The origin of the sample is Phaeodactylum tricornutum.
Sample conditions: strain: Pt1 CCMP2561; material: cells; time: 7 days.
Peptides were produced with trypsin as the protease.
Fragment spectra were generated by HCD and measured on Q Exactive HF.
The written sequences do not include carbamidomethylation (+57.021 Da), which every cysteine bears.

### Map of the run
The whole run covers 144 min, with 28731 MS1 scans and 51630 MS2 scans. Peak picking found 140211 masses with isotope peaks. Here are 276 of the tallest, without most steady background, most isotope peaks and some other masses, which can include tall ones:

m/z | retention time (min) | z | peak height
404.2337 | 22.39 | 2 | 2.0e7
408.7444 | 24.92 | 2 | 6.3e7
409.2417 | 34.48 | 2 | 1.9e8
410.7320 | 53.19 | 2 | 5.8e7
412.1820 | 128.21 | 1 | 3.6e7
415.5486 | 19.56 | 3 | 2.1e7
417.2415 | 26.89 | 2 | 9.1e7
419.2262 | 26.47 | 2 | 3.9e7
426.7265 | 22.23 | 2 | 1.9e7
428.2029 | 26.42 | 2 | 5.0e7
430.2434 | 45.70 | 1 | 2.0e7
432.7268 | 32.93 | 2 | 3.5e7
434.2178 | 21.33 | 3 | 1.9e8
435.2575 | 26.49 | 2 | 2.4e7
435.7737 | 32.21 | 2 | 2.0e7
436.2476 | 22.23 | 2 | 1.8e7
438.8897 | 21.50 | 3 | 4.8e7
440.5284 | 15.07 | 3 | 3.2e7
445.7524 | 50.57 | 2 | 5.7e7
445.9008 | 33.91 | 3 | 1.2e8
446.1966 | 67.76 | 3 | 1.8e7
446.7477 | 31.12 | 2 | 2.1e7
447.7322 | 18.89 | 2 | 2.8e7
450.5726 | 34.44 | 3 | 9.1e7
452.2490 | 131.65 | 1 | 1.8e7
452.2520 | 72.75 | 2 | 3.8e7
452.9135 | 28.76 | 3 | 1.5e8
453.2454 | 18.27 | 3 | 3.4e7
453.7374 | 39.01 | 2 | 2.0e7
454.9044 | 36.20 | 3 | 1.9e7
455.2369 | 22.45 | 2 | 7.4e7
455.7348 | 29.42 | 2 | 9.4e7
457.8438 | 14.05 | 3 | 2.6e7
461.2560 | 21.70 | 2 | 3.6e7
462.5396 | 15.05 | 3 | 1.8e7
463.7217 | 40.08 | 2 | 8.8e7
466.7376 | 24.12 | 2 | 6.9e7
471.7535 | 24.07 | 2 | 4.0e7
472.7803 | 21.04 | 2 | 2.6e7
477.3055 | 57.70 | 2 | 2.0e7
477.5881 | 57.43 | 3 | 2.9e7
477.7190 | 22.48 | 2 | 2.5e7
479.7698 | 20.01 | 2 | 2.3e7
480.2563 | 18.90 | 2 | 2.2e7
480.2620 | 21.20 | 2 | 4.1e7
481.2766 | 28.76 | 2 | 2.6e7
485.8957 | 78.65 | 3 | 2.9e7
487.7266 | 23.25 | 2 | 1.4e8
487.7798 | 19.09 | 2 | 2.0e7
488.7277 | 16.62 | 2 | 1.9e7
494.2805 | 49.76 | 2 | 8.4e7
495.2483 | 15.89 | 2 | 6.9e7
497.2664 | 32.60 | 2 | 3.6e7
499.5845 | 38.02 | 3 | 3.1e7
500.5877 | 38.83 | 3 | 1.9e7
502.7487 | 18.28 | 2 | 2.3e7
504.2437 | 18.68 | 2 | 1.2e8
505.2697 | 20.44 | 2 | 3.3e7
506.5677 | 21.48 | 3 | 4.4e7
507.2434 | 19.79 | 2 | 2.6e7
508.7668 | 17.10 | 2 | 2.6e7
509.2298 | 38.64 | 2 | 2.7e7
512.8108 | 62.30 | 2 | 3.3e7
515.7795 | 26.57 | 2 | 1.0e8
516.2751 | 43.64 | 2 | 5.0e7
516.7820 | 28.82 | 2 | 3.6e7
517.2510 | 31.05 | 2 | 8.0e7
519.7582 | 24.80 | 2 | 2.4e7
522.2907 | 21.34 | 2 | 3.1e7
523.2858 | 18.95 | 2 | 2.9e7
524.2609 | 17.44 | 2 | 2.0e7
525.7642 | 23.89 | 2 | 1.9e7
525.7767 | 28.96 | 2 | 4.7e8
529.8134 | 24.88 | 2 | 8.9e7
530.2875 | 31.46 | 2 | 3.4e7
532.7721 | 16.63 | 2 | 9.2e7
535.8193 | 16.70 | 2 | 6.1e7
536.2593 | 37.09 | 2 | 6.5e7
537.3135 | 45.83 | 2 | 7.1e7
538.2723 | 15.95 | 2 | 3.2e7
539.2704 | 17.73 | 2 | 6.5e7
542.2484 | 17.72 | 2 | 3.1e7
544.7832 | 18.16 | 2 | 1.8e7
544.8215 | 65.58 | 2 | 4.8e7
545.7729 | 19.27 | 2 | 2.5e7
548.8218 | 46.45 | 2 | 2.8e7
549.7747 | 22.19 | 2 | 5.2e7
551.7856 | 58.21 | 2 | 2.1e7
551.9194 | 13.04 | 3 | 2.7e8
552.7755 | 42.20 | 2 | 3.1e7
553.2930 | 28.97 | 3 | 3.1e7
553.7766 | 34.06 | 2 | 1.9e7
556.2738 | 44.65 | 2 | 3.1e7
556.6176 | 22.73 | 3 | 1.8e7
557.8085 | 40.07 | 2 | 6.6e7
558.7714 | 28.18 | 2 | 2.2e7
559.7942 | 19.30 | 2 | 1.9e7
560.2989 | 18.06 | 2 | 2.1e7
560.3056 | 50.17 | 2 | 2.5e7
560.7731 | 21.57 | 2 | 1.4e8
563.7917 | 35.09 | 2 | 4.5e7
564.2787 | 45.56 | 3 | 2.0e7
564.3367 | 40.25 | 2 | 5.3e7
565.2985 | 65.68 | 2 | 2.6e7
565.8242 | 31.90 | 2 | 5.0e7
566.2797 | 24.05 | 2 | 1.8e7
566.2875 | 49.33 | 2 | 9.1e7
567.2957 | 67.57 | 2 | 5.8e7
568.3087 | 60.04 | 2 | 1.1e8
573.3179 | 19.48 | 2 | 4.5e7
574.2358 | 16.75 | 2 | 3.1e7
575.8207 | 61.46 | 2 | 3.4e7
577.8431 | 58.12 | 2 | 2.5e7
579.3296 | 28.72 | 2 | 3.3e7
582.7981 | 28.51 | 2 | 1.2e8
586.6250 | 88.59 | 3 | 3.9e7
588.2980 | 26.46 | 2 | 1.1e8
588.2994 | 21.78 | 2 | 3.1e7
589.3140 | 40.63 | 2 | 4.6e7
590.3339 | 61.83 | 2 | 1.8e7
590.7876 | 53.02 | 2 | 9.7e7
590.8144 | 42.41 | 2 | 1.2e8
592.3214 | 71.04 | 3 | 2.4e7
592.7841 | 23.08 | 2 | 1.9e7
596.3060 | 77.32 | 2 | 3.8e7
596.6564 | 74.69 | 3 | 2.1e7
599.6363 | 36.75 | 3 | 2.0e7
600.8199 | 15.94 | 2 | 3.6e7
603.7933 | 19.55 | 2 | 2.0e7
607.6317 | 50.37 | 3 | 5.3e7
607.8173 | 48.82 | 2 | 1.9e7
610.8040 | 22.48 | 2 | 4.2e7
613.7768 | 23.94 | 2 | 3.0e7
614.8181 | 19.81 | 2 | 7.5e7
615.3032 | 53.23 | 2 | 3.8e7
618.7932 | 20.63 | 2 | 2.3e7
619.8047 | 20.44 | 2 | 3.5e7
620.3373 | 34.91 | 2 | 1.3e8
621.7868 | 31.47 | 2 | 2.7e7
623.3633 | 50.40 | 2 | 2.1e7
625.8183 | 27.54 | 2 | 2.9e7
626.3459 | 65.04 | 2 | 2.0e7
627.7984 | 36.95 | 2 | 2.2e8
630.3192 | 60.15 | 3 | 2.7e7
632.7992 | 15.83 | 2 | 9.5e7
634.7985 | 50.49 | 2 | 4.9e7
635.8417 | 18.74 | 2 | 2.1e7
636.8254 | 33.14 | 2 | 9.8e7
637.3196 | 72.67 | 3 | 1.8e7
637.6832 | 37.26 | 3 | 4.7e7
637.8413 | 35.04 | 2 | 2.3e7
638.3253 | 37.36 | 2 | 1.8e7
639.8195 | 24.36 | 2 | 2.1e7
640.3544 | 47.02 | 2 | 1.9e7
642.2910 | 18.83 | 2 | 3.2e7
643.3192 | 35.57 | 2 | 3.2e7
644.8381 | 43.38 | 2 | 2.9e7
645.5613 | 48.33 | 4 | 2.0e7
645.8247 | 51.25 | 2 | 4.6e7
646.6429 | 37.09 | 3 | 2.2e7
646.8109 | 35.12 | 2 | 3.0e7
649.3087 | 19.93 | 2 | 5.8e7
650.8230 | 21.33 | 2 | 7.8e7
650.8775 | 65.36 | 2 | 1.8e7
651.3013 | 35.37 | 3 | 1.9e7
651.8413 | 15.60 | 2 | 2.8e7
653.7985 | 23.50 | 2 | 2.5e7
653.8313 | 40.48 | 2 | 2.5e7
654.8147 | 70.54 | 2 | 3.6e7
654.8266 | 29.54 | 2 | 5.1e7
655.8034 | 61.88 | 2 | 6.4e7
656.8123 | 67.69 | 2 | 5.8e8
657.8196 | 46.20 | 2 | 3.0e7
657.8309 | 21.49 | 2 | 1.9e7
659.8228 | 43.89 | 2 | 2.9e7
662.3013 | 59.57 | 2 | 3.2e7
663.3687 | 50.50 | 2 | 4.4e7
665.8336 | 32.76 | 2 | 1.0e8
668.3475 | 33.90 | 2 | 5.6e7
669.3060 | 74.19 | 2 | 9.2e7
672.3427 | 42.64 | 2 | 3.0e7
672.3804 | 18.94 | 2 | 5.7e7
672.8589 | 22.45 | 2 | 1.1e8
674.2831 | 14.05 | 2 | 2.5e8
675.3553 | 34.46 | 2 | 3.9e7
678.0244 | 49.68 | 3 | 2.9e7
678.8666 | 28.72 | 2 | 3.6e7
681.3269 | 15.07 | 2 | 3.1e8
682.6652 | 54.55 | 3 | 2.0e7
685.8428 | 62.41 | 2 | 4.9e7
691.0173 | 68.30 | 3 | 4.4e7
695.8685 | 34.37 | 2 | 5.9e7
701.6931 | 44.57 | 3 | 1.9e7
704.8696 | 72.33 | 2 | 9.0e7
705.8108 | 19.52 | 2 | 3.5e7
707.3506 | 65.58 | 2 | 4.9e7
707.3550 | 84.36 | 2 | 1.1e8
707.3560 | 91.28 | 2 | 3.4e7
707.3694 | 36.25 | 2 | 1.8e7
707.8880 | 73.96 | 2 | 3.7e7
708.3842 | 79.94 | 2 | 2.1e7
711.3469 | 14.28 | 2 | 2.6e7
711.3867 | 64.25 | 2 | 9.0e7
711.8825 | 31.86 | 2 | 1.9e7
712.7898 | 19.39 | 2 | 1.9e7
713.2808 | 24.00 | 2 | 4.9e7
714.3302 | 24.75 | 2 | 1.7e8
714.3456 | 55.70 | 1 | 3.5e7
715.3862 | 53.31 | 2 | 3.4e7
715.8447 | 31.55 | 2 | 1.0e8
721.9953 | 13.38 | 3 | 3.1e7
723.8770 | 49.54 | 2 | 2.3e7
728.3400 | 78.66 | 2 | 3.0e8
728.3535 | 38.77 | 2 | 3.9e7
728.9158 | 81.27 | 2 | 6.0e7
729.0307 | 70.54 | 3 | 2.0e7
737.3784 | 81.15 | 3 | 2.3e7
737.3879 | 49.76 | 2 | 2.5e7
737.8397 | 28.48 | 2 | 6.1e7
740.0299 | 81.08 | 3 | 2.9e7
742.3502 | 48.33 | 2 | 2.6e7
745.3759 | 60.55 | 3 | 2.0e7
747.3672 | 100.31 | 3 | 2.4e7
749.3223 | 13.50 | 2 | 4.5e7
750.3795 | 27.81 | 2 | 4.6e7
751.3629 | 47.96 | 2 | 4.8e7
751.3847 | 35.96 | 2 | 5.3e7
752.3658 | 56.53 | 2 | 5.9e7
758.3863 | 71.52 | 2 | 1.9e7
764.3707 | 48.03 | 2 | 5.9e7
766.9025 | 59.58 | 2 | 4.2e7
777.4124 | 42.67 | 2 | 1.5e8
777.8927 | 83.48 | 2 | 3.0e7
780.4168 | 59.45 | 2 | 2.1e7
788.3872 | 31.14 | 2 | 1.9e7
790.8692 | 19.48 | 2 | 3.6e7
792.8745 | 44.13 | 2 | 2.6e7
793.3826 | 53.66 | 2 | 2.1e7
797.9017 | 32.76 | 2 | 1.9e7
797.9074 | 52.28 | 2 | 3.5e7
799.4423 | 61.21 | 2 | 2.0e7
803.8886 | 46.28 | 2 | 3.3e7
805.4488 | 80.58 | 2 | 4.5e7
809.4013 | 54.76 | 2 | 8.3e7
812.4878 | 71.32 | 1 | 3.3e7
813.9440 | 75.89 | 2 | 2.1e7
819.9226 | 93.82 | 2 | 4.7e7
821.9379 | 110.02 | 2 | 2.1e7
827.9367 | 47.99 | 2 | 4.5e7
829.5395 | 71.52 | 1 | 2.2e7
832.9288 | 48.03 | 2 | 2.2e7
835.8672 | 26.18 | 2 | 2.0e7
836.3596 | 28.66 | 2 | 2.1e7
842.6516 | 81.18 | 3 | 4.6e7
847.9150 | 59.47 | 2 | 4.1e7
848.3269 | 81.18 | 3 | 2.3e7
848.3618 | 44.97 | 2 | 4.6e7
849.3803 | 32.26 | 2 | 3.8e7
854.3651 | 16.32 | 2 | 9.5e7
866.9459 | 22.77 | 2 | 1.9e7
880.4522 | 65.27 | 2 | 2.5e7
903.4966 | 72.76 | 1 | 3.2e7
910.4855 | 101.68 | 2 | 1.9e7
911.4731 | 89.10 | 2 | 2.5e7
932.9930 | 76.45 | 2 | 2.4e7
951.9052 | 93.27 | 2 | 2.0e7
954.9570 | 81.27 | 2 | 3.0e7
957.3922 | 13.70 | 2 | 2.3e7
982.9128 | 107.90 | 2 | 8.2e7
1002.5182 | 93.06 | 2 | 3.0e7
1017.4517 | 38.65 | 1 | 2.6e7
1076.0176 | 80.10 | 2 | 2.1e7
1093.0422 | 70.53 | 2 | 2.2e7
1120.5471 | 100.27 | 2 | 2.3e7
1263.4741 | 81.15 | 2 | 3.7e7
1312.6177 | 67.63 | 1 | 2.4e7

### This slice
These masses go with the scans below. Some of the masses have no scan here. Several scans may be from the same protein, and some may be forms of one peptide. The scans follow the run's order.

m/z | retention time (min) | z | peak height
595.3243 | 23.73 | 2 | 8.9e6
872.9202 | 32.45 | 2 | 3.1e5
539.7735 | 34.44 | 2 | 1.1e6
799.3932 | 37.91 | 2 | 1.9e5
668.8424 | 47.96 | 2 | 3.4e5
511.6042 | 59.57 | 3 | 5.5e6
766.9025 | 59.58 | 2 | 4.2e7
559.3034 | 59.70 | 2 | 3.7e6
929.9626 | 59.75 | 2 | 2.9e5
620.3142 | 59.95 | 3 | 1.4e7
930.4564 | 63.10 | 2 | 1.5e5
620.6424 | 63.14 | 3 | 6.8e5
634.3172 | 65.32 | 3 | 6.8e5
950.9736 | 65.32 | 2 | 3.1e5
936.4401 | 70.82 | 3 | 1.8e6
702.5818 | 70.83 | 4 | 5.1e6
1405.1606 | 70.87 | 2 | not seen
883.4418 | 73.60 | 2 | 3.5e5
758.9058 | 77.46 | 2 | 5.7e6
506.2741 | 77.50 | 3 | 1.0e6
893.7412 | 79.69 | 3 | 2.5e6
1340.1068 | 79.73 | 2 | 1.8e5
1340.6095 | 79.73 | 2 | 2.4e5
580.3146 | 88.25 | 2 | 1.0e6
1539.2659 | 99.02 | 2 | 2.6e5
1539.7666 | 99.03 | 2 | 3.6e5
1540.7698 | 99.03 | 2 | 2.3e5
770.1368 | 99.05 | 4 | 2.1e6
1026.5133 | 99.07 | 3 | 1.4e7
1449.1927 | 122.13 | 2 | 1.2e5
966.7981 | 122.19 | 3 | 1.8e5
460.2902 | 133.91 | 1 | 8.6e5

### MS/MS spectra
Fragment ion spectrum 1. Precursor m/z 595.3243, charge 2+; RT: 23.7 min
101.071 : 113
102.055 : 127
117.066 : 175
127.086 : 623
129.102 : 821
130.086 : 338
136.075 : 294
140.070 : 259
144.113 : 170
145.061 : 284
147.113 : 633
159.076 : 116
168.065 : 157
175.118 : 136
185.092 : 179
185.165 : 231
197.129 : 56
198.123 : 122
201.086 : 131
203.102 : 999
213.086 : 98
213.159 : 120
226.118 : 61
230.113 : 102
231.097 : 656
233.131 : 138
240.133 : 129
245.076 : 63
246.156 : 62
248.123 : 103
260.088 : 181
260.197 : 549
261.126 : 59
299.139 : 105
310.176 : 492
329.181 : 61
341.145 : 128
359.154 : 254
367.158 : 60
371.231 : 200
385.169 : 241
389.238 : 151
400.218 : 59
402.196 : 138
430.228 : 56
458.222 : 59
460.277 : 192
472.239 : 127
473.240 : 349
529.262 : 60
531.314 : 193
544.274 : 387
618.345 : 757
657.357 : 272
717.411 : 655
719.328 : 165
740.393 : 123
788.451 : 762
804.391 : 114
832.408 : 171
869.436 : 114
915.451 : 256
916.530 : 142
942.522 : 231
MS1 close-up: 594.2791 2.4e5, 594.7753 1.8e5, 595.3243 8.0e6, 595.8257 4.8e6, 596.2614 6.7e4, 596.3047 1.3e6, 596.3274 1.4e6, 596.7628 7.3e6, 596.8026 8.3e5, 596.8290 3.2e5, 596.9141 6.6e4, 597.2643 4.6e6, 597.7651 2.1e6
Likeliest peptide: TEK(carb)AVSAAELK - 90%
Annotated peaks: 203.10 = a2, 129.10 = y1-H2O, 788.45 = y8, 618.35 = y6, 231.10 = b2, 717.41 = y7, 147.11 = y1, 260.20 = y2, 473.24 = b4, 130.09 = y1-NH3, 359.15 = SAAE internal, 385.17 = b3-NH3, 942.52 = y9-NH3, 371.23 = y3-H2O, 531.31 = y5, 460.28 = y4, 389.24 = y3, 402.20 = b3, 201.09 = AE internal, 102.06 = Imm-E, 159.08 = SA internal, 230.11 = SAA internal, 213.09 = b2-H2O, 329.18 = AVSA internal

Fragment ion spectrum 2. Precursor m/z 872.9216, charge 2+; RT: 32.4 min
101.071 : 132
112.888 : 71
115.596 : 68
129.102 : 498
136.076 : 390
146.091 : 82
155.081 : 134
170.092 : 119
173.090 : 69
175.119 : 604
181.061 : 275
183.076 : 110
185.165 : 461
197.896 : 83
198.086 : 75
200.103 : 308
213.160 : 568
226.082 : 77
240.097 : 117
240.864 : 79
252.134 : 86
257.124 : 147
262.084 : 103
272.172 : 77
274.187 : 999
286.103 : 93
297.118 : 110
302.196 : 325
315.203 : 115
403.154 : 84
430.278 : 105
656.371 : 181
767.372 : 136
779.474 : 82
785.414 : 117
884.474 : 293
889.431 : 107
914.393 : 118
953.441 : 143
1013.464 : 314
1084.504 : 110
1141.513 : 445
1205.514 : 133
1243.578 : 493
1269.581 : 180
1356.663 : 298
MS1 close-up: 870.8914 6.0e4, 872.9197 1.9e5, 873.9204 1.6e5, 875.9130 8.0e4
Likeliest peptide: LVAQQGAYM(ox)ASYGDVR - 90%
Annotated peaks: 274.19 = y2, 175.12 = y1, 213.16 = b2, 185.17 = a2, 136.08 = Imm-Y, 1013.46 = y9-CH4SO, 1269.58 = y12-CH4SO, 257.12 = QGA internal, 767.37 = y7, 1205.51 = y11, 101.07 = Imm-Q, 914.39 = y8, 1084.50 = y10-CH4SO
Likely also present: NM(ox)KLDEDVEPEAIAR, 2+, precursor 873.42. Ions: 262.08 = b2, 430.28 = y4, 656.37 = y6, 785.41 = y7, 1243.58 = y11, 1356.66 = y12

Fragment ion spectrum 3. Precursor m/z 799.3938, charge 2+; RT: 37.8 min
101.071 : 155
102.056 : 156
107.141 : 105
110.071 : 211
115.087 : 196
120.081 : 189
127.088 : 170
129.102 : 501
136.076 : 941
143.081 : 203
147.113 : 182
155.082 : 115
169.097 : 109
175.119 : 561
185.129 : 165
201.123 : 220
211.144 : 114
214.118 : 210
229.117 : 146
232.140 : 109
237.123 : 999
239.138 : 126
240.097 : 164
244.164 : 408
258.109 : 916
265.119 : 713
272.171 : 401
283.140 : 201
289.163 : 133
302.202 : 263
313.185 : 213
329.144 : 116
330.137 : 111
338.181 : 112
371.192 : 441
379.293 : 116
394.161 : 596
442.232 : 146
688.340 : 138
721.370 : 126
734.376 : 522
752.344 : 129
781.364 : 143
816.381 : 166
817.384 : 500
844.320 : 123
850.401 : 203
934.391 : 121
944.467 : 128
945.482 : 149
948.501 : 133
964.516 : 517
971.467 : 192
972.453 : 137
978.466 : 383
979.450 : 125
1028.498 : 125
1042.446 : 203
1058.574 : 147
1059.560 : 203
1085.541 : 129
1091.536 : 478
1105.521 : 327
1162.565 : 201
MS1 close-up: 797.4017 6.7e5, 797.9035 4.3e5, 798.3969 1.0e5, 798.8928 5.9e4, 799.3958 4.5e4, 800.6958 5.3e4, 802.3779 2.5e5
Likeliest peptide: AADLALQEM(ox)TAQYR isolated at M+1 - 99%
Annotated peaks: 136.08 = Imm-Y, 258.11 = b3, 175.12 = y1, 371.19 = b4, 978.47 = y8-CH4SO, 313.19 = ALQ internal, 143.08 = b2, 850.40 = y7-CH4SO, 115.09 = a2, 240.10 = b3-H2O, 102.06 = Imm-E, 101.07 = Imm-Q, 442.23 = b5, 338.18 = y2

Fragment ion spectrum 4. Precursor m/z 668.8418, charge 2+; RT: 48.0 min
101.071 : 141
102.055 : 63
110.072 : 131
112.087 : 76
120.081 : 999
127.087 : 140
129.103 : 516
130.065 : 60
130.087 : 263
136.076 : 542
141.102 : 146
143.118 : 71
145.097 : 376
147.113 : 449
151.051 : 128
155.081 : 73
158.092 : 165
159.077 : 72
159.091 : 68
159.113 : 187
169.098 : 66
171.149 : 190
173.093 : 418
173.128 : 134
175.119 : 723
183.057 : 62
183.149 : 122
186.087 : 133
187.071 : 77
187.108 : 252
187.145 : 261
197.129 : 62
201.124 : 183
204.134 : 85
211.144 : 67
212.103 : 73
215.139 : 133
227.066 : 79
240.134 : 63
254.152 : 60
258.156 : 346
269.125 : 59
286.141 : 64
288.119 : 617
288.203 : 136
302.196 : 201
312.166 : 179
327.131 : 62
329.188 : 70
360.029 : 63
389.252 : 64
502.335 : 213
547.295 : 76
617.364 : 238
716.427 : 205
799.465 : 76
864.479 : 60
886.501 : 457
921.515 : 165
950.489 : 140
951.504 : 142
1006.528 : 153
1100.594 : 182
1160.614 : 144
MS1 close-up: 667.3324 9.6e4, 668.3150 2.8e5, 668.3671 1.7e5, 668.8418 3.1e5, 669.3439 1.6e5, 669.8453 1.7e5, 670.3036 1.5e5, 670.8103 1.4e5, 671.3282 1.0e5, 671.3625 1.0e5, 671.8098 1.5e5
Likeliest peptide: TADVSM(ox)VDLTIR - 99%
Annotated peaks: 175.12 = y1, 288.12 = b3, 886.50 = y8-CH4SO, 173.09 = b2, 145.10 = a2, 617.36 = y5, 502.34 = y4, 716.43 = y6, 1100.59 = y10-CH4SO, 158.09 = y1-NH3, 950.49 = y8, 288.20 = y2, 112.09 = Imm-R-NH3, 799.47 = y7-CH4SO, 155.08 = b2-H2O, 389.25 = y3, 286.14 = ADV internal

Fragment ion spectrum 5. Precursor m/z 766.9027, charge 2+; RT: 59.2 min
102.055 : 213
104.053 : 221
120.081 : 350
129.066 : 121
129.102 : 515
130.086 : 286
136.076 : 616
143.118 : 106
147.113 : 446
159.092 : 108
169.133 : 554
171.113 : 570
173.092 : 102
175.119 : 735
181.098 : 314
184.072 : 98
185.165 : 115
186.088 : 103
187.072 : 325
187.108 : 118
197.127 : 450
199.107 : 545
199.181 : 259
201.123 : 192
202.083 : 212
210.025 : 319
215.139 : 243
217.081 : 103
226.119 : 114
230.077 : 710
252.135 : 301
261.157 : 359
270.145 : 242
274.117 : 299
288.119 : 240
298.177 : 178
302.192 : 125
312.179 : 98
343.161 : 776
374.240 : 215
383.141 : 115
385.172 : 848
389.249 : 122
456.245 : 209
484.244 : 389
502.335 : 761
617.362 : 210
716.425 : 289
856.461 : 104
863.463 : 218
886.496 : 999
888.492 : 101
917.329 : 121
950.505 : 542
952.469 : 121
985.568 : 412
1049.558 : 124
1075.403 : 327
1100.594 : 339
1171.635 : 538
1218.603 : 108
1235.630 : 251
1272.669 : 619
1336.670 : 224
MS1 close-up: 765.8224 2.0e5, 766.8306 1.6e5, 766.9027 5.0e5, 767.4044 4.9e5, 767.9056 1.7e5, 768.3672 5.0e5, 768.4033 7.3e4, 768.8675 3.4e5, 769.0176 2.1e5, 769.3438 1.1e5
Compared with scan 4, this peptide measures about 196.12 Da heavier. The peaks in common include that scan's y1, y3, y4, y5, y6 and y8. Moved by the same mass: that scan's b3 to 484.24 (b5 here).
Likeliest peptide: VPTADVSM(ox)VDLTIR - 99%
Annotated peaks: 886.50 = y8-CH4SO, 385.17 = PTAD internal, 502.34 = y4, 175.12 = y1, 169.13 = a2, 950.51 = y8, 1171.64 = y11-CH4SO, 197.13 = b2, 985.57 = y9-CH4SO, 484.24 = b5, 1100.59 = y10-CH4SO, 252.14 = PTA-H2O internal, 716.43 = y6, 1235.63 = y11, 270.15 = PTA internal, 288.12 = TAD internal, 1336.67 = y12, 104.05 = Imm-M, 863.46 = y7, 617.36 = y5, 456.25 = a5, 298.18 = b3, 1049.56 = y9, 389.25 = y3, 1218.60 = y11-NH3

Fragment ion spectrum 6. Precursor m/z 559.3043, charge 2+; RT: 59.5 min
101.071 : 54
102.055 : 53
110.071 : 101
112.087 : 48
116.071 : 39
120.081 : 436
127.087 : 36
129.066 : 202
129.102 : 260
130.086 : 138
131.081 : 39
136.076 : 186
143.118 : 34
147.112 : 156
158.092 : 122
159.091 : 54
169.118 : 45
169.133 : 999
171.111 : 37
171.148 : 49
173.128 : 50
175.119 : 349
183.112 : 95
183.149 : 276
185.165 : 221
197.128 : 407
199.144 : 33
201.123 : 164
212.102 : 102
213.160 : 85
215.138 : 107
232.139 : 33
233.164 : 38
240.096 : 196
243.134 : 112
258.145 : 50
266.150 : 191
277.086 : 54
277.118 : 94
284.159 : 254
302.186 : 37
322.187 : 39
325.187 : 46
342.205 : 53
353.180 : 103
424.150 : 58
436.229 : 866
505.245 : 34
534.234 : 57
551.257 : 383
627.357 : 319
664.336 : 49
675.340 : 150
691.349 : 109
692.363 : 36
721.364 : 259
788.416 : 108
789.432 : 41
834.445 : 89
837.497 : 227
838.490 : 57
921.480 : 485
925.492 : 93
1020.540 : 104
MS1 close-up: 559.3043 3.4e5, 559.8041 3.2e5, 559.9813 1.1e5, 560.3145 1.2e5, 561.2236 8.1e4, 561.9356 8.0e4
Likeliest peptide: PVSLGIN(deam)GFGR - 99%
Annotated peaks: 169.13 = a2, 436.23 = y4, 921.48 = y9, 120.08 = Imm-F, 197.13 = b2, 551.26 = y5, 175.12 = y1, 721.36 = y7, 284.16 = b3, 266.15 = b3-H2O, 201.12 = SL internal, 158.09 = y1-NH3, 1020.54 = y10, 183.11 = SL-H2O internal, 834.45 = y8, 534.23 = y5-NH3, 258.15 = SLG internal, 173.13 = SL-CO internal, 664.34 = y6, 112.09 = Imm-R-NH3, 171.11 = LG internal, 143.12 = LG-CO internal, 232.14 = y2

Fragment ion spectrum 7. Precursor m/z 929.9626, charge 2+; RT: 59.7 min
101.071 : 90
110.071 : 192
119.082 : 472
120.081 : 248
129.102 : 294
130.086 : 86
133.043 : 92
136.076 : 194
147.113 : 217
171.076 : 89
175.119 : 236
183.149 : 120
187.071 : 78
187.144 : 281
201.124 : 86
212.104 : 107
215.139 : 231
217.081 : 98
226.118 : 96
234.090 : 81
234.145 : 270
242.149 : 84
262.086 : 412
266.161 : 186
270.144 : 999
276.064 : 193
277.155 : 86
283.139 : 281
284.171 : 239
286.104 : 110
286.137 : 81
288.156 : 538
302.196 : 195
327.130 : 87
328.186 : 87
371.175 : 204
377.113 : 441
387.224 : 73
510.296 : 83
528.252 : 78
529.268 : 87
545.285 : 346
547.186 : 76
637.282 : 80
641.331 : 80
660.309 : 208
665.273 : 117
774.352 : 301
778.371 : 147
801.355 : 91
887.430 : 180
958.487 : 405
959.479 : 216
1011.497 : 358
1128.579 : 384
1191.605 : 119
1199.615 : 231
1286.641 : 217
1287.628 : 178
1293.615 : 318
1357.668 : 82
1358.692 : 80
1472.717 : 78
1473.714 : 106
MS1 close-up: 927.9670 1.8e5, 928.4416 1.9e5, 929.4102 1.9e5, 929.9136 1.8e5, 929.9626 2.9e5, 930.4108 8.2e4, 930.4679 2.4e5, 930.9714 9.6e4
Likeliest peptide: SSIVDASAGIALNDNFHK - 90%
Annotated peaks: 270.14 = b3-H2O, 288.16 = b3, 958.49 = y8, 1128.58 = y10, 545.29 = y4, 774.35 = y6, 129.10 = y1-H2O, 120.08 = Imm-F, 284.17 = y2, 1199.62 = b13, 1286.64 = y12, 147.11 = y1, 660.31 = b7, 110.07 = Imm-H, 266.16 = y2-H2O, 887.43 = y7, 1473.71 = y14 13C, 328.19 = IVD internal, 201.12 = SI internal, 130.09 = y1-NH3, 242.15 = AGI internal, 1357.67 = y13, 286.14 = VDA internal, 187.07 = DA internal, 528.25 = y4-NH3, 1472.72 = y14, 387.22 = b4

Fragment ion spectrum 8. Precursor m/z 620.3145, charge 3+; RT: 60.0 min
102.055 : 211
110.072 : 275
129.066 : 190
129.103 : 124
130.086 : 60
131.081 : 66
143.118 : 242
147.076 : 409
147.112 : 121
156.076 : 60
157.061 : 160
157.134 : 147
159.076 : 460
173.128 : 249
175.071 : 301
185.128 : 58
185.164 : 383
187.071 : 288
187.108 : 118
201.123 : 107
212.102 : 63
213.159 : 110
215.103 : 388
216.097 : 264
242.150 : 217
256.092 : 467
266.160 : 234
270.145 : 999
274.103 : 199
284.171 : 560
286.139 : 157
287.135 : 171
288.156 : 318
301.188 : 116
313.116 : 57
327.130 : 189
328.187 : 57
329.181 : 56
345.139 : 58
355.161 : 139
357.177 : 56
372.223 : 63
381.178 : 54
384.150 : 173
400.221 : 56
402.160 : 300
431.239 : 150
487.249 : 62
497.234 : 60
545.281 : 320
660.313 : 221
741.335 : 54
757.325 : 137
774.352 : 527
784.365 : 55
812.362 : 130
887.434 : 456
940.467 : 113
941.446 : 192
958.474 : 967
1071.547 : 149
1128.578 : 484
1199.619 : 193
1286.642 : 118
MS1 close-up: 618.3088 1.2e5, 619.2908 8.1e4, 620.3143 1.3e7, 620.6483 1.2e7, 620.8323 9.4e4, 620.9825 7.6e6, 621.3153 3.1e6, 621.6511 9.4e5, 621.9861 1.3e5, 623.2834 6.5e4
The same neutral mass as scan 7, in a different charge state and at about the same time. Shared peaks include scan 7's y1, y2, y4, y6, y7, y8, y10 and y12.
Likeliest peptide: SSIVDASAGIALNDNFHK - 99%
Annotated peaks: 270.15 = b3-H2O, 958.47 = y8, 284.17 = y2, 774.35 = y6, 1128.58 = y10, 256.09 = DAS-H2O internal, 159.08 = AS internal, 887.43 = y7, 147.08 = a2, 215.10 = VD internal, 185.16 = IV-CO internal, 545.28 = y4, 288.16 = b3, 175.07 = b2, 187.07 = DA internal, 110.07 = Imm-H, 216.10 = SAG internal, 173.13 = SI-CO internal, 266.16 = y2-H2O, 660.31 = b7, 242.15 = AGI internal, 274.10 = DAS internal, 1199.62 = b13, 941.45 = y8-NH3, 129.07 = AG internal, 287.14 = ASAG internal, 157.06 = b2-H2O, 286.14 = VDA internal, 431.24 = y3, 1071.55 = y9, 157.13 = IA-CO internal, 757.33 = y6-NH3, 129.10 = y1-H2O, 147.11 = y1, 1286.64 = y12, 187.11 = VD-CO internal, 940.47 = y8-H2O, 213.16 = IV internal, 201.12 = SI internal, 131.08 = AS-CO internal, 130.09 = y1-NH3, 185.13 = IA internal, 345.14 = DASA internal, 328.19 = IVD internal, 329.18 = SAGI internal

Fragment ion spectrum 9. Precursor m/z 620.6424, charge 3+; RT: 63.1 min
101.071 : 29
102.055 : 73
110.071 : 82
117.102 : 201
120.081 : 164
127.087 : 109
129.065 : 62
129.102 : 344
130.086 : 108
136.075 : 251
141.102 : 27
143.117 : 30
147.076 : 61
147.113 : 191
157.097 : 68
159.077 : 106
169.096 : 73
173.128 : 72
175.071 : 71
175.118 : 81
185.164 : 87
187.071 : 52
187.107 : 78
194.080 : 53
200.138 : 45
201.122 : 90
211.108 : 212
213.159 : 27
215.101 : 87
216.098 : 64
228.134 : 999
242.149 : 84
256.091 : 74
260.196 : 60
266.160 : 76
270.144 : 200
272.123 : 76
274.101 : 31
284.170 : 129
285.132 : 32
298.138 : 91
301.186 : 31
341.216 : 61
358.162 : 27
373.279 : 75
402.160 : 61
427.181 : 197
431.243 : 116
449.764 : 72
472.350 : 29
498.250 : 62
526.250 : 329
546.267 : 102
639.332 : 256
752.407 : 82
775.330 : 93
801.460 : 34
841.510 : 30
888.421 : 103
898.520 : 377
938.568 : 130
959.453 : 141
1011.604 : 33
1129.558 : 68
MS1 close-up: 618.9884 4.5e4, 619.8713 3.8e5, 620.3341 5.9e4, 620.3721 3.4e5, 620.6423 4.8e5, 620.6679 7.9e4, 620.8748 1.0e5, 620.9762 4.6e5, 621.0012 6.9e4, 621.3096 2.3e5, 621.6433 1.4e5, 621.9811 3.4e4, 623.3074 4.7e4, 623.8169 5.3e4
Relative to scan 8, the neutral mass is about 0.98 Da heavier. The peaks in common include scan 8's b2, y1, y2 and y3. Moved by the same mass: that scan's y4 to 546.27, y6 to 775.33, y7 to 888.42, y8 to 959.45, y10 to 1129.56.
Likeliest peptide: SSIVDASAGIALNDN(deam)FHK - 95%
Annotated peaks: 129.10 = y1-H2O, 270.14 = b3-H2O, 147.11 = y1, 120.08 = Imm-F, 959.45 = y8, 284.17 = y2, 431.24 = y3, 130.09 = y1-NH3, 888.42 = y7, 546.27 = y4, 775.33 = y6, 242.15 = AGI internal, 110.07 = Imm-H, 266.16 = y2-H2O, 256.09 = DAS-H2O internal, 175.07 = b2, 1129.56 = y10, 216.10 = SAG internal, 147.08 = a2, 274.10 = DAS internal

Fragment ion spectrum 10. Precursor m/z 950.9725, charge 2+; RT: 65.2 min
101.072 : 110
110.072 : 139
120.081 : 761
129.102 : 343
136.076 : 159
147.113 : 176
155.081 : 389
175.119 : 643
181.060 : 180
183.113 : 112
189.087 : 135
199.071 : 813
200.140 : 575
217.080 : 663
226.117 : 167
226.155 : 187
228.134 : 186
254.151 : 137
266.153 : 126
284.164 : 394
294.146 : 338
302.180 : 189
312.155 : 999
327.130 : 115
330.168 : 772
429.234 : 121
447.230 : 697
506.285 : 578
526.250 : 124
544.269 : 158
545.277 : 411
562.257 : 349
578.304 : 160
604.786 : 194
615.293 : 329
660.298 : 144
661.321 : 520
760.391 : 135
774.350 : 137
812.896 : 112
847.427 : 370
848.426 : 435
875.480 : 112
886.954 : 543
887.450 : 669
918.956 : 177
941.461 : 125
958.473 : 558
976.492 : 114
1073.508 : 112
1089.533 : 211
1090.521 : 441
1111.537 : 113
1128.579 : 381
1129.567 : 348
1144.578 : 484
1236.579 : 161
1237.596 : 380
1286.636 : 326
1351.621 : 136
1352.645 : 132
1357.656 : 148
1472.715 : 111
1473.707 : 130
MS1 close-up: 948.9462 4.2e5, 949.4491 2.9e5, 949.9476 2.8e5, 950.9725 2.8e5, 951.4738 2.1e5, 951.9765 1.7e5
Against scan 8, this peptide measures about 42.01 Da heavier. Shared peaks include scan 8's y1, y4, y6, y7, y8, y10 and y12. Moved by the same mass: scan 8's b2 to 217.08, b3 to 330.17.
Likeliest peptide: (ac)-SSIVDASAGIALNDNFHK - 85%
Annotated peaks: 312.16 = b3-H2O, 199.07 = b2-H2O, 330.17 = b3, 120.08 = Imm-F, 887.45 = y7, 217.08 = b2, 200.14 = LN-CO internal, 958.47 = y8, 545.28 = y4, 1128.58 = y10, 129.10 = y1-H2O, 615.29 = b6, 1286.64 = y12, 228.13 = LN internal, 147.11 = y1, 544.27 = b5, 660.30 = y5, 110.07 = Imm-H, 774.35 = y6, 189.09 = a2, 1473.71 = y14 13C, 941.46 = y8-NH3, 526.25 = b5-H2O, 429.23 = b4, 1111.54 = y10-NH3, 1472.72 = y14

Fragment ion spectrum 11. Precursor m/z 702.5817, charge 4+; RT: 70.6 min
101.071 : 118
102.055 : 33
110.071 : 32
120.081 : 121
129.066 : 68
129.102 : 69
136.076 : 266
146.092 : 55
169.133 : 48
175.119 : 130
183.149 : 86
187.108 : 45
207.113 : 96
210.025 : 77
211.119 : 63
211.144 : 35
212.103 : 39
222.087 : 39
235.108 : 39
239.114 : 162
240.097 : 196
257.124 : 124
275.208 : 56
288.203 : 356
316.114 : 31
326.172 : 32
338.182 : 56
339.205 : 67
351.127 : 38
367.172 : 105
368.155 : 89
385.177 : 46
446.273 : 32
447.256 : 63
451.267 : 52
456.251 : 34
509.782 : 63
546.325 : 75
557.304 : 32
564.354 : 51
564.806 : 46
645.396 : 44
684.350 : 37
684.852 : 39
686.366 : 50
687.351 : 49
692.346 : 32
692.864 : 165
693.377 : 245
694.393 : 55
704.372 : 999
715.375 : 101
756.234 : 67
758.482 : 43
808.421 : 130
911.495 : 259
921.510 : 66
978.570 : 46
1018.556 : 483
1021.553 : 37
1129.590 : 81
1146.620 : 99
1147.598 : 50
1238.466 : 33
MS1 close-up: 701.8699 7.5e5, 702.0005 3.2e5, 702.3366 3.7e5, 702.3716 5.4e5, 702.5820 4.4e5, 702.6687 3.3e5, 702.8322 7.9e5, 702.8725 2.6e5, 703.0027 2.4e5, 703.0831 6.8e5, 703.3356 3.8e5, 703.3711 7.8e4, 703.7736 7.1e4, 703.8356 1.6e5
Likeliest peptide: YDSVHGTYAEDVSFEEGYLVVGDKK - 90%
Annotated peaks: 136.08 = Imm-Y, 120.08 = Imm-F, 546.33 = y5, 129.10 = y1-H2O, 447.26 = y4, 275.21 = y2, 978.57 = y9, 187.11 = y3-NH3²⁺, 645.40 = y6, 758.48 = y7, 102.06 = Imm-E, 110.07 = Imm-H

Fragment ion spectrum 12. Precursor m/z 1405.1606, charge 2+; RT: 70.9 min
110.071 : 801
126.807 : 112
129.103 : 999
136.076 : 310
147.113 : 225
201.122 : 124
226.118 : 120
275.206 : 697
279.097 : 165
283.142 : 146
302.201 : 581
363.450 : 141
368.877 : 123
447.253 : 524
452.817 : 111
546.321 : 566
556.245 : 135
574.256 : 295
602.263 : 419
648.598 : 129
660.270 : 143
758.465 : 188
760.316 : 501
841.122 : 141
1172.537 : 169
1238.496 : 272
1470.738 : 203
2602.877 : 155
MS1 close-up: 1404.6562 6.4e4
Likeliest peptide: YDSVHGTYAEDVSFEEGYLVVGDKK isolated at M+2 - 90%
Annotated peaks: 129.10 = y1-H2O, 110.07 = Imm-H, 275.21 = y2, 546.32 = y5, 447.25 = y4, 760.32 = b7, 602.26 = b5, 136.08 = Imm-Y, 574.26 = a5, 1238.50 = b11, 147.11 = y1, 1470.74 = y13, 758.47 = y7, 279.10 = b2, 660.27 = b12-H2O²⁺

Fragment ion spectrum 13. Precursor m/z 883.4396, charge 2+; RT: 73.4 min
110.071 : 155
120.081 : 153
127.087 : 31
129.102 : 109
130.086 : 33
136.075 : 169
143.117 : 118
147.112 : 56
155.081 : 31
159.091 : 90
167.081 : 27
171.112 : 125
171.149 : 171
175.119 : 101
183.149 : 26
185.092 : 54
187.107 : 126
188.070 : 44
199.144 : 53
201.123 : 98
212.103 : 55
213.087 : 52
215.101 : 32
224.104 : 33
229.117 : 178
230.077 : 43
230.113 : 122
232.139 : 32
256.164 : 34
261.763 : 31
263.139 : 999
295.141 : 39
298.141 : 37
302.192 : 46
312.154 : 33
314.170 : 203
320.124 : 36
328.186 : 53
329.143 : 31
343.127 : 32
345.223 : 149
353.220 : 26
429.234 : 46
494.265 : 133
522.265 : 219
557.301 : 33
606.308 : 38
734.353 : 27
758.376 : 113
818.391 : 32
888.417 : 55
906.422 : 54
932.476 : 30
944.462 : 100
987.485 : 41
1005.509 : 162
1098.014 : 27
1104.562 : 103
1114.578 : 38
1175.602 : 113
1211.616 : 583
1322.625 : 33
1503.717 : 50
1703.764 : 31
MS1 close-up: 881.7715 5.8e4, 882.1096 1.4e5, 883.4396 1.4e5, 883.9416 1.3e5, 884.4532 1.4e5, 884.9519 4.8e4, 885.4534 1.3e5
Likeliest peptide: AALEHPDATVVAVNDPF - 99%
Annotated peaks: 263.14 = y2, 522.27 = b5, 314.17 = ALE internal, 1005.51 = b10, 110.07 = Imm-H, 120.08 = Imm-F, 1175.60 = b12, 1104.56 = b11, 944.46 = y9-NH3, 888.42 = b9-H2O, 906.42 = b9, 1503.72 = b15, 987.49 = b10-H2O, 256.16 = b3, 329.14 = VND internal, 734.35 = b7

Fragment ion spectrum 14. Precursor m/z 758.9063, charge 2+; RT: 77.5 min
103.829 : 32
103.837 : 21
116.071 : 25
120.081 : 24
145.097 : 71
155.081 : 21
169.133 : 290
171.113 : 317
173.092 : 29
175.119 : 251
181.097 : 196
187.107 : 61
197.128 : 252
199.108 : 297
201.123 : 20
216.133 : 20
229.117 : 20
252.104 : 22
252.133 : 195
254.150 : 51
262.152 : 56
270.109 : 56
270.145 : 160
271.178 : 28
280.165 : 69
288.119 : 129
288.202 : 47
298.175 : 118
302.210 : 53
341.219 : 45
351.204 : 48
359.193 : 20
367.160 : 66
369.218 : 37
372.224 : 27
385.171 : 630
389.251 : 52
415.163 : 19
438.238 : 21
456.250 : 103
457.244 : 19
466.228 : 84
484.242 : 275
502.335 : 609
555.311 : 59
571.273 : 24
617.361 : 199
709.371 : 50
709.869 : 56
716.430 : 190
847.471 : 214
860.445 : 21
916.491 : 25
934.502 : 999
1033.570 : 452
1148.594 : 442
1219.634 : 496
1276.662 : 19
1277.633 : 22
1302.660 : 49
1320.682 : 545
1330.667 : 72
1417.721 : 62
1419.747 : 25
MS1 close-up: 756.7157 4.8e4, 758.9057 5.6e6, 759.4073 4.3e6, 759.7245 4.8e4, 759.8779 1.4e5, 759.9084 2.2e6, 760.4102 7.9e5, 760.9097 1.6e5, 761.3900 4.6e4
Relative to scan 5, this peptide measures about 15.99 Da lighter. Recurring here: that scan's b2, b3, b5, y1, y3, y4, y5 and y6. Moved by the same mass: scan 5's y7 to 847.47, y8 to 934.50, y9 to 1033.57, y11 to 1219.63, y12 to 1320.68.
Likeliest peptide: VPTADVSMVDLTIR - 99%
Annotated peaks: 934.50 = y8, 385.17 = PTAD internal, 502.34 = y4, 1320.68 = y12, 1219.63 = y11, 1033.57 = y9, 1148.59 = y10, 171.11 = PT-CO internal, 199.11 = PT internal, 169.13 = a2, 484.24 = b5, 197.13 = b2, 175.12 = y1, 847.47 = y7, 617.36 = y5, 181.10 = PT-H2O internal, 252.13 = PTA-H2O internal, 716.43 = y6, 270.15 = PTA internal, 288.12 = TAD internal, 298.18 = b3, 466.23 = b5-H2O, 145.10 = TA-CO internal, 280.17 = b3-H2O, 187.11 = VS internal, 709.87 = y13²⁺ 13C, 270.11 = TAD-H2O internal, 389.25 = y3, 709.37 = y13²⁺, 1302.66 = y12-H2O, 351.20 = b4-H2O, 288.20 = y2, 173.09 = TA internal, 271.18 = y2-NH3, 372.22 = y3-NH3, 916.49 = y8-H2O, 571.27 = PTADVS internal, 155.08 = TA-H2O internal, 201.12 = DL-CO internal, 229.12 = DL internal

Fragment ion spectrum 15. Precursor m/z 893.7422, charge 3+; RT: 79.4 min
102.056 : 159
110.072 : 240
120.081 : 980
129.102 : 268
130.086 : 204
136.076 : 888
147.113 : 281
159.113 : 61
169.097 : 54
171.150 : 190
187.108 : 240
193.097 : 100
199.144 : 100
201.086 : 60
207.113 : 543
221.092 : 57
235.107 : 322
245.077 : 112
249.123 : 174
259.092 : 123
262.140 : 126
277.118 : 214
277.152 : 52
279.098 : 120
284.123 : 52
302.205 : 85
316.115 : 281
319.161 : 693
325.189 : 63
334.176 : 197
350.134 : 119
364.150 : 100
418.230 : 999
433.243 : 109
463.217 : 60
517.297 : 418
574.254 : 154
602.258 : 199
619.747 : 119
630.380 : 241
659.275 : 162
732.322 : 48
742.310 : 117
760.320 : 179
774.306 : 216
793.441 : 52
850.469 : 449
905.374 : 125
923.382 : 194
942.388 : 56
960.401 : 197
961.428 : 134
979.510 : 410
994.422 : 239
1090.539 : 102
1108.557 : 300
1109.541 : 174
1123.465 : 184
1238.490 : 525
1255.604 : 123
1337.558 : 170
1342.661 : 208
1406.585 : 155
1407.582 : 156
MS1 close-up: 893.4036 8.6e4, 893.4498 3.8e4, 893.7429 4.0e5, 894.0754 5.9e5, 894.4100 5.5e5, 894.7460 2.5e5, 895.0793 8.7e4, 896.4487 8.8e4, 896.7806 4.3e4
Compared with scan 11, the neutral mass is about 128.09 Da lighter. Moved by the same mass: scan 11's y2 to 147.11 (y1 here), y4 to 319.16 (y3 here), y5 to 418.23 (y4 here), y6 to 517.30 (y5 here), y7 to 630.38 (y6 here).
Likeliest peptide: YDSVHGTYAEDVSFEEGYLVVGDK - 99%
Annotated peaks: 418.23 = y4, 120.08 = Imm-F, 136.08 = Imm-Y, 319.16 = y3, 207.11 = YA-CO internal, 1238.49 = b11, 850.47 = y8, 517.30 = y5, 979.51 = y9, 235.11 = YA internal, 1108.56 = y10, 316.12 = AED internal, 147.11 = y1, 129.10 = y1-H2O, 630.38 = y6, 187.11 = SV internal, 110.07 = Imm-H, 994.42 = b9, 277.12 = FE internal, 1342.66 = y12, 130.09 = y1-NH3, 602.26 = b5, 334.18 = VSF internal, 923.38 = b8, 171.15 = VV-CO internal, 1123.47 = b10, 760.32 = b7, 249.12 = FE-CO internal, 1337.56 = b12, 659.28 = b6, 102.06 = Imm-E, 1407.58 = b13-H2O 13C, 1406.59 = b13-H2O, 262.14 = y2, 905.37 = b8-H2O, 1255.60 = y11, 259.09 = EE internal, 279.10 = b2, 350.13 = EGY internal, 619.75 = b11²⁺, 742.31 = b7-H2O, 245.08 = ED internal, 433.24 = GYLV internal, 1090.54 = y10-H2O, 364.15 = YAE internal, 199.14 = VV internal, 193.10 = GY-CO internal, 159.11 = SV-CO internal, 201.09 = AE internal, 463.22 = VSFE internal, 221.09 = GY internal, 169.10 = SV-H2O internal, 277.15 = YL internal, 793.44 = y7

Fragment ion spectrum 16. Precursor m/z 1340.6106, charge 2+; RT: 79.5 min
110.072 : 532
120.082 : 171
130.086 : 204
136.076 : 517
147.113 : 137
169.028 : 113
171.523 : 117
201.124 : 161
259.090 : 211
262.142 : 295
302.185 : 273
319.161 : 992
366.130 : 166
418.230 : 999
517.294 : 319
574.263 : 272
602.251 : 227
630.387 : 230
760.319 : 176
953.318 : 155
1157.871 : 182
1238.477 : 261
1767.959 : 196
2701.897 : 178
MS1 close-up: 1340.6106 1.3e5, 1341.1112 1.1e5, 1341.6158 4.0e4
Likeliest peptide: YDSVHGTYAEDVSFEEGYLVVGDK isolated at M+1 - 90%
Annotated peaks: 418.23 = y4, 319.16 = y3, 110.07 = Imm-H, 136.08 = Imm-Y, 517.29 = y5, 262.14 = y2, 574.26 = a5, 1238.48 = b11, 630.39 = y6, 602.25 = b5, 259.09 = EE internal, 130.09 = y1-NH3, 760.32 = b7, 120.08 = Imm-F, 366.13 = b3, 147.11 = y1

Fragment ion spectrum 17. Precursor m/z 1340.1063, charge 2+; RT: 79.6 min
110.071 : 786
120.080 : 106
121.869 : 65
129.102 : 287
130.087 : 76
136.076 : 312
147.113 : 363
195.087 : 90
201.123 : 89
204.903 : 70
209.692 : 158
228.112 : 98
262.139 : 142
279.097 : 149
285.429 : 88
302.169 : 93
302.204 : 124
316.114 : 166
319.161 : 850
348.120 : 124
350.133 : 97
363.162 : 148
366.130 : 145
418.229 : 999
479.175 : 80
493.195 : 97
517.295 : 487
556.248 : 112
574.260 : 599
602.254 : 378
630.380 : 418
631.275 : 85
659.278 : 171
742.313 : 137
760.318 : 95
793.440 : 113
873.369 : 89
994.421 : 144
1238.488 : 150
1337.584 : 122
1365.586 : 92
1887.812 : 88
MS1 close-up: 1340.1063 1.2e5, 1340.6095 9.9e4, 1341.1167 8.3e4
The same neutral mass as scan 15, in a different charge state and at about the same time. The peaks in common include scan 15's b12, y1, y2, y3, y4, y5, y6 and y7.
Likeliest peptide: YDSVHGTYAEDVSFEEGYLVVGDK - 99%
Annotated peaks: 418.23 = y4, 319.16 = y3, 110.07 = Imm-H, 574.26 = a5, 517.30 = y5, 630.38 = y6, 602.25 = b5, 147.11 = y1, 136.08 = Imm-Y, 129.10 = y1-H2O, 659.28 = b6, 316.11 = AED internal, 1238.49 = b11, 279.10 = b2, 366.13 = b3, 994.42 = b9, 262.14 = y2, 742.31 = b7-H2O, 348.12 = b3-H2O, 1337.58 = b12, 793.44 = y7, 120.08 = Imm-F, 350.13 = EGY internal, 493.20 = SFEE internal, 760.32 = b7, 195.09 = HG internal, 479.18 = YAED internal, 130.09 = y1-NH3

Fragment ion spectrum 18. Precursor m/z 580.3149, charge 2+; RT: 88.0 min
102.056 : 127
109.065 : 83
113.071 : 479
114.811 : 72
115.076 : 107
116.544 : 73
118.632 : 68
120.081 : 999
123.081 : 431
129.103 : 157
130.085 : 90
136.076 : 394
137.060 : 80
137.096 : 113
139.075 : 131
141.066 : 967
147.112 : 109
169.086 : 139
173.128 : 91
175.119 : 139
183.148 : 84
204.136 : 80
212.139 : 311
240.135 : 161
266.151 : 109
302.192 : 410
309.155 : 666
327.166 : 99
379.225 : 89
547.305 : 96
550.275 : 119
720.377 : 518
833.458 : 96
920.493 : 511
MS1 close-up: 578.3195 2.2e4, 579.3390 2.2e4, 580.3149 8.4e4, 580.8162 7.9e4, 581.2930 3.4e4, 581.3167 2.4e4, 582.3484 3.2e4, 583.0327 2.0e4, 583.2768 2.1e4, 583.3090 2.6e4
Likeliest peptide: (carb)-PVSLGINGFGR - 80%
Annotated peaks: 120.08 = Imm-F, 141.07 = b1, 309.16 = b3-H2O, 720.38 = y7, 920.49 = y9, 113.07 = a1, 212.14 = a2, 240.14 = b2, 175.12 = y1, 550.28 = y5, 327.17 = b3, 833.46 = y8

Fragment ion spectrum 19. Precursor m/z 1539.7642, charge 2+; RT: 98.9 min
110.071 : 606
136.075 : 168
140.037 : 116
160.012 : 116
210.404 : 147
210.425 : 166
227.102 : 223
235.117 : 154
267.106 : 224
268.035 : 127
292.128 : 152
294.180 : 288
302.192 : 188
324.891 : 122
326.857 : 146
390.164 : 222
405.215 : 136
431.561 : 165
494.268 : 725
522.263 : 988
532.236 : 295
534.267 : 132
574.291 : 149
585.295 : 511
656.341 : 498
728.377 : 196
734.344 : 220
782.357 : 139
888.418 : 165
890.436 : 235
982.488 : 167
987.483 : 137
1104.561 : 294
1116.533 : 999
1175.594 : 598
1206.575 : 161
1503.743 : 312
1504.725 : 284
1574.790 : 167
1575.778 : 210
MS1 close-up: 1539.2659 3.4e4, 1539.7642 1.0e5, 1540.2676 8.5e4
Likeliest peptide: AALEHPDATVVAVN(deam)DPFLTPEYAAYQFK - 45% or AALEHPDATVVAVNDPFLTPEYAAYQFK isolated at M+1 - 45%
Annotated peaks for the first candidate: 1116.53 = y9, 522.26 = b5, 494.27 = a5, 110.07 = Imm-H, 1175.59 = b12, 585.30 = y4, 656.34 = y5, 532.24 = PEYAA internal, 1104.56 = b11, 294.18 = y2, 1504.73 = b15, 890.44 = y7, 267.11 = EH internal, 227.10 = PE internal, 390.16 = PEY internal, 734.34 = b7, 136.08 = Imm-Y, 1574.79 = y13, 888.42 = b9-H2O, 235.12 = HP internal, 292.13 = YQ internal, 987.48 = b10-H2O, 405.22 = y3-NH3

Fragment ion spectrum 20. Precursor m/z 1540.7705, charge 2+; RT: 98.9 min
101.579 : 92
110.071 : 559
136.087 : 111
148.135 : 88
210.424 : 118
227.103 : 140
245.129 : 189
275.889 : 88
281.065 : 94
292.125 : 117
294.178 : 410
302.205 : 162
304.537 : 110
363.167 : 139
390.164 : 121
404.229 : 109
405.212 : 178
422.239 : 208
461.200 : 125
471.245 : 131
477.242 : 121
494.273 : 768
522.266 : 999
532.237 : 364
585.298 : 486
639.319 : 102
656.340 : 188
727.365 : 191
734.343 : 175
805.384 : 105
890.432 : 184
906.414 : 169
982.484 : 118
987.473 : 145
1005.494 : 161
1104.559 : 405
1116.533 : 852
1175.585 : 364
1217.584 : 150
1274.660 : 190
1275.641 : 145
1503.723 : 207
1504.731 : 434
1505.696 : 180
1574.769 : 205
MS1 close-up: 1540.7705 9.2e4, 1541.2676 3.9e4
Likeliest peptide: AALEHPDATVVAVNDPFLTPEYAAYQFK isolated at M+3 - 85% or AALEHPDATVVAVN(deam)DPFLTPEYAAYQFK isolated at M+2 - 15%
Annotated peaks for the first candidate: 522.27 = b5, 1116.53 = y9, 110.07 = Imm-H, 585.30 = y4, 1504.73 = b15 13C, 294.18 = y2, 1104.56 = b11, 1175.59 = b12, 532.24 = PEYAA internal, 422.24 = y3, 1503.72 = b15, 1574.77 = y13, 727.37 = y6, 1274.66 = b13, 245.13 = PF internal, 656.34 = y5, 890.43 = y7, 405.21 = y3-NH3, 734.34 = b7, 906.41 = b9, 1005.49 = b10, 1217.58 = y10, 987.47 = y17²⁺, 461.20 = PEYA internal, 390.16 = PEY internal, 477.24 = LEHP internal, 292.13 = YQ internal, 404.23 = y3-H2O, 805.38 = b8, 639.32 = y5-NH3

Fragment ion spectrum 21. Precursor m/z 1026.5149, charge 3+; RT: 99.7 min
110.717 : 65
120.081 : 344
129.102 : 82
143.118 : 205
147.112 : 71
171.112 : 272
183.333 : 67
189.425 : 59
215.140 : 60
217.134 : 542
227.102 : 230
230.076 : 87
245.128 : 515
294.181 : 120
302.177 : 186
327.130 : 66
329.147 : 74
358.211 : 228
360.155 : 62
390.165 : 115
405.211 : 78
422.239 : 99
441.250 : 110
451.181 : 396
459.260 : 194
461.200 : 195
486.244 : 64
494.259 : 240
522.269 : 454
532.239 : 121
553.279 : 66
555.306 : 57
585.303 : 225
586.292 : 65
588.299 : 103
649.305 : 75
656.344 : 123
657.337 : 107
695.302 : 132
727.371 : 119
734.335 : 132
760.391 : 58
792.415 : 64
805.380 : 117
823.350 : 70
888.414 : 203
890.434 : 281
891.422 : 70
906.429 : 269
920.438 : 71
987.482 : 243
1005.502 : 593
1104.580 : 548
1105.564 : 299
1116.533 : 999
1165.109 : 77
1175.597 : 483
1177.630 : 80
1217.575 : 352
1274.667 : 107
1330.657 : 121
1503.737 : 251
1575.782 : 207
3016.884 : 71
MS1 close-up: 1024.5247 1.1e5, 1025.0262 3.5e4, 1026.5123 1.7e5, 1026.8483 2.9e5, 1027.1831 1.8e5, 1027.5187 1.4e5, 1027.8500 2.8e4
Compared with scan 13, this peptide measures about 1311.66 Da heavier. Recurring here: that scan's b5, b9, b10, b11, b12 and b15.
Likeliest peptide: AALEHPDATVVAVNDPFLTPEYAAYQFK - 99%
Annotated peaks: 1116.53 = y9, 1005.50 = b10, 1104.58 = b11, 217.13 = PF-CO internal, 245.13 = PF internal, 1175.60 = b12, 522.27 = b5, 1217.58 = y10, 120.08 = Imm-F, 890.43 = y7, 171.11 = VA internal, 906.43 = b9, 1503.74 = b15, 987.48 = y17²⁺, 227.10 = PE internal, 358.21 = PFL internal, 585.30 = y4, 143.12 = VA-CO internal, 888.41 = b9-H2O, 461.20 = PEYA internal, 459.26 = PFLT internal, 695.30 = PEYAAY internal, 734.34 = b7, 656.34 = y5, 532.24 = PEYAA internal, 1330.66 = y11, 294.18 = y2, 727.37 = y6, 805.38 = b8, 390.17 = PEY internal, 1274.67 = b13, 588.30 = b12²⁺, 422.24 = y3, 230.08 = ND internal, 129.10 = y1-H2O, 405.21 = y3-NH3, 329.15 = VND internal, 147.11 = y1, 327.13 = NDP internal, 360.16 = DPF internal, 215.14 = LT internal

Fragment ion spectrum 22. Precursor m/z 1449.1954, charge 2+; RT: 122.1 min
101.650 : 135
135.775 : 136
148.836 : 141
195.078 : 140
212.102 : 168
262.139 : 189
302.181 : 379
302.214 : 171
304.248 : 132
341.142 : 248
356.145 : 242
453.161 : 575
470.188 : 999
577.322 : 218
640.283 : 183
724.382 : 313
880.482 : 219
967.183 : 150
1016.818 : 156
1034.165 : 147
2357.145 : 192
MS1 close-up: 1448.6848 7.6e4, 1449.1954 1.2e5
Likeliest peptide: NPEEIGWGSVGAEIVCESTGVFTTIDK isolated at M+2 - 90%
Annotated peaks: 470.19 = b4, 453.16 = b4-NH3, 724.38 = y6, 341.14 = b3, 356.15 = PEE internal, 880.48 = y8, 577.32 = y5, 262.14 = y2, 640.28 = b6, 212.10 = b2, 195.08 = b2-NH3

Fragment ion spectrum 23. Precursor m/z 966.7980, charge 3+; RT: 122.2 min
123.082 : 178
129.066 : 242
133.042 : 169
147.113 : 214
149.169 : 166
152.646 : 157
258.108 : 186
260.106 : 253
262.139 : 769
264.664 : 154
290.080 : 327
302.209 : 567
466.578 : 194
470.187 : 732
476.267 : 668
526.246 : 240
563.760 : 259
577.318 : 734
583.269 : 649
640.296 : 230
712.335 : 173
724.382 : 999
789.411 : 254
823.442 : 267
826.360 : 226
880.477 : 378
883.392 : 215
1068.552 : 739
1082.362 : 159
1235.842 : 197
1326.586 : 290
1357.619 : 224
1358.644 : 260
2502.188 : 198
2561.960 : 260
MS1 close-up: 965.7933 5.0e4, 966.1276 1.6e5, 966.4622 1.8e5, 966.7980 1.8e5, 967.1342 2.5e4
Likeliest peptide: NPEEIGWGSVGAEIVCESTGVFTTIDK isolated at M+3 - 99%
Annotated peaks: 724.38 = y6, 262.14 = y2, 1068.55 = y10, 577.32 = y5, 470.19 = b4, 476.27 = y4, 583.27 = b5, 880.48 = y8, 290.08 = CE internal, 1326.59 = b13, 823.44 = y7, 260.11 = VC internal, 129.07 = GA internal, 526.25 = PEEIG internal, 640.30 = b6, 826.36 = b7, 1357.62 = y12, 883.39 = b8, 147.11 = y1, 258.11 = GAE internal, 133.04 = Imm-C(cam)

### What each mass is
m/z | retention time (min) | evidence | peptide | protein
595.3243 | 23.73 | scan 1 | TEK(carb)AVSAAELK | GapC2a
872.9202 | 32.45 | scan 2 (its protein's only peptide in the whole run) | LVAQQGAYM(ox)ASYGDVR | Uncharacterized protein (B7FYB2) (rests on one peptide)
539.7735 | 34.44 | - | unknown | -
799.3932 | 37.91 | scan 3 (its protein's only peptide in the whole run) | AADLALQEM(ox)TAQYR isolated at M+1 | Galectin (B7GDL2) (rests on one peptide)
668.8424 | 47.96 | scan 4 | TADVSM(ox)VDLTIR | GapC2a
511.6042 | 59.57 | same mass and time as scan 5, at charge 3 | VPTADVSM(ox)VDLTIR | GapC2a
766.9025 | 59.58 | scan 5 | VPTADVSM(ox)VDLTIR | GapC2a
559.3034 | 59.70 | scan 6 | PVSLGIN(deam)GFGR | GapC2a
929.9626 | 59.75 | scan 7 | SSIVDASAGIALNDNFHK | GapC2a
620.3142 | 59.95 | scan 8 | SSIVDASAGIALNDNFHK | GapC2a
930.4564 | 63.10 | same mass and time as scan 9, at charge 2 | SSIVDASAGIALNDN(deam)FHK | GapC2a
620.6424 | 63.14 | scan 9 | SSIVDASAGIALNDN(deam)FHK | GapC2a
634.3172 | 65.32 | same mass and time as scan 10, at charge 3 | (ac)-SSIVDASAGIALNDNFHK | GapC2a
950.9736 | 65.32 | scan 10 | (ac)-SSIVDASAGIALNDNFHK | GapC2a
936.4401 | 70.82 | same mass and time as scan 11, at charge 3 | YDSVHGTYAEDVSFEEGYLVVGDKK | GapC2a
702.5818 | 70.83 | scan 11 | YDSVHGTYAEDVSFEEGYLVVGDKK | GapC2a
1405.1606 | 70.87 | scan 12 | YDSVHGTYAEDVSFEEGYLVVGDKK isolated at M+2 | GapC2a
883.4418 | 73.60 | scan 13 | AALEHPDATVVAVNDPF | GapC2a
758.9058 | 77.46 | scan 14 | VPTADVSMVDLTIR | GapC2a
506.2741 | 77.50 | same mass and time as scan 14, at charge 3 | VPTADVSMVDLTIR | GapC2a
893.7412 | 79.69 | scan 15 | YDSVHGTYAEDVSFEEGYLVVGDK | GapC2a
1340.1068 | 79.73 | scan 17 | YDSVHGTYAEDVSFEEGYLVVGDK | GapC2a
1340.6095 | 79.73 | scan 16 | YDSVHGTYAEDVSFEEGYLVVGDK isolated at M+1 | GapC2a
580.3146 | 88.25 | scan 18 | (carb)-PVSLGINGFGR (uncertain) | GapC2a, if the peptide is right
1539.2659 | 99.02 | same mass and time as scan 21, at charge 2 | AALEHPDATVVAVNDPFLTPEYAAYQFK | GapC2a
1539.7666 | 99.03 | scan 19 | AALEHPDATVVAVN(deam)DPFLTPEYAAYQFK (uncertain) | GapC2a
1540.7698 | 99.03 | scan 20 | AALEHPDATVVAVNDPFLTPEYAAYQFK isolated at M+3 | GapC2a
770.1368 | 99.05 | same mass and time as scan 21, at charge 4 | AALEHPDATVVAVNDPFLTPEYAAYQFK | GapC2a
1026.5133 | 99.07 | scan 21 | AALEHPDATVVAVNDPFLTPEYAAYQFK | GapC2a
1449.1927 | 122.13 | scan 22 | NPEEIGWGSVGAEIVCESTGVFTTIDK isolated at M+2 | GapC2a
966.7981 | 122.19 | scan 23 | NPEEIGWGSVGAEIVCESTGVFTTIDK isolated at M+3 | GapC2a
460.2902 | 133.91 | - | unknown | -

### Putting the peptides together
- Scans 1, 4, 5, 6, 7, 8, 9, 10, 11, 12, 13, 14, 15, 16, 17, 19, 20, 21, 22 and 23: 10 peptides of Glyceraldehyde-3-phosphate dehydrogenase (GapC2a, B7G6K6). These scans cover residues 2-12, 20-72, 80-106, 235-259 and 292-309 of its 334 residues. Scan 18 may belong here too.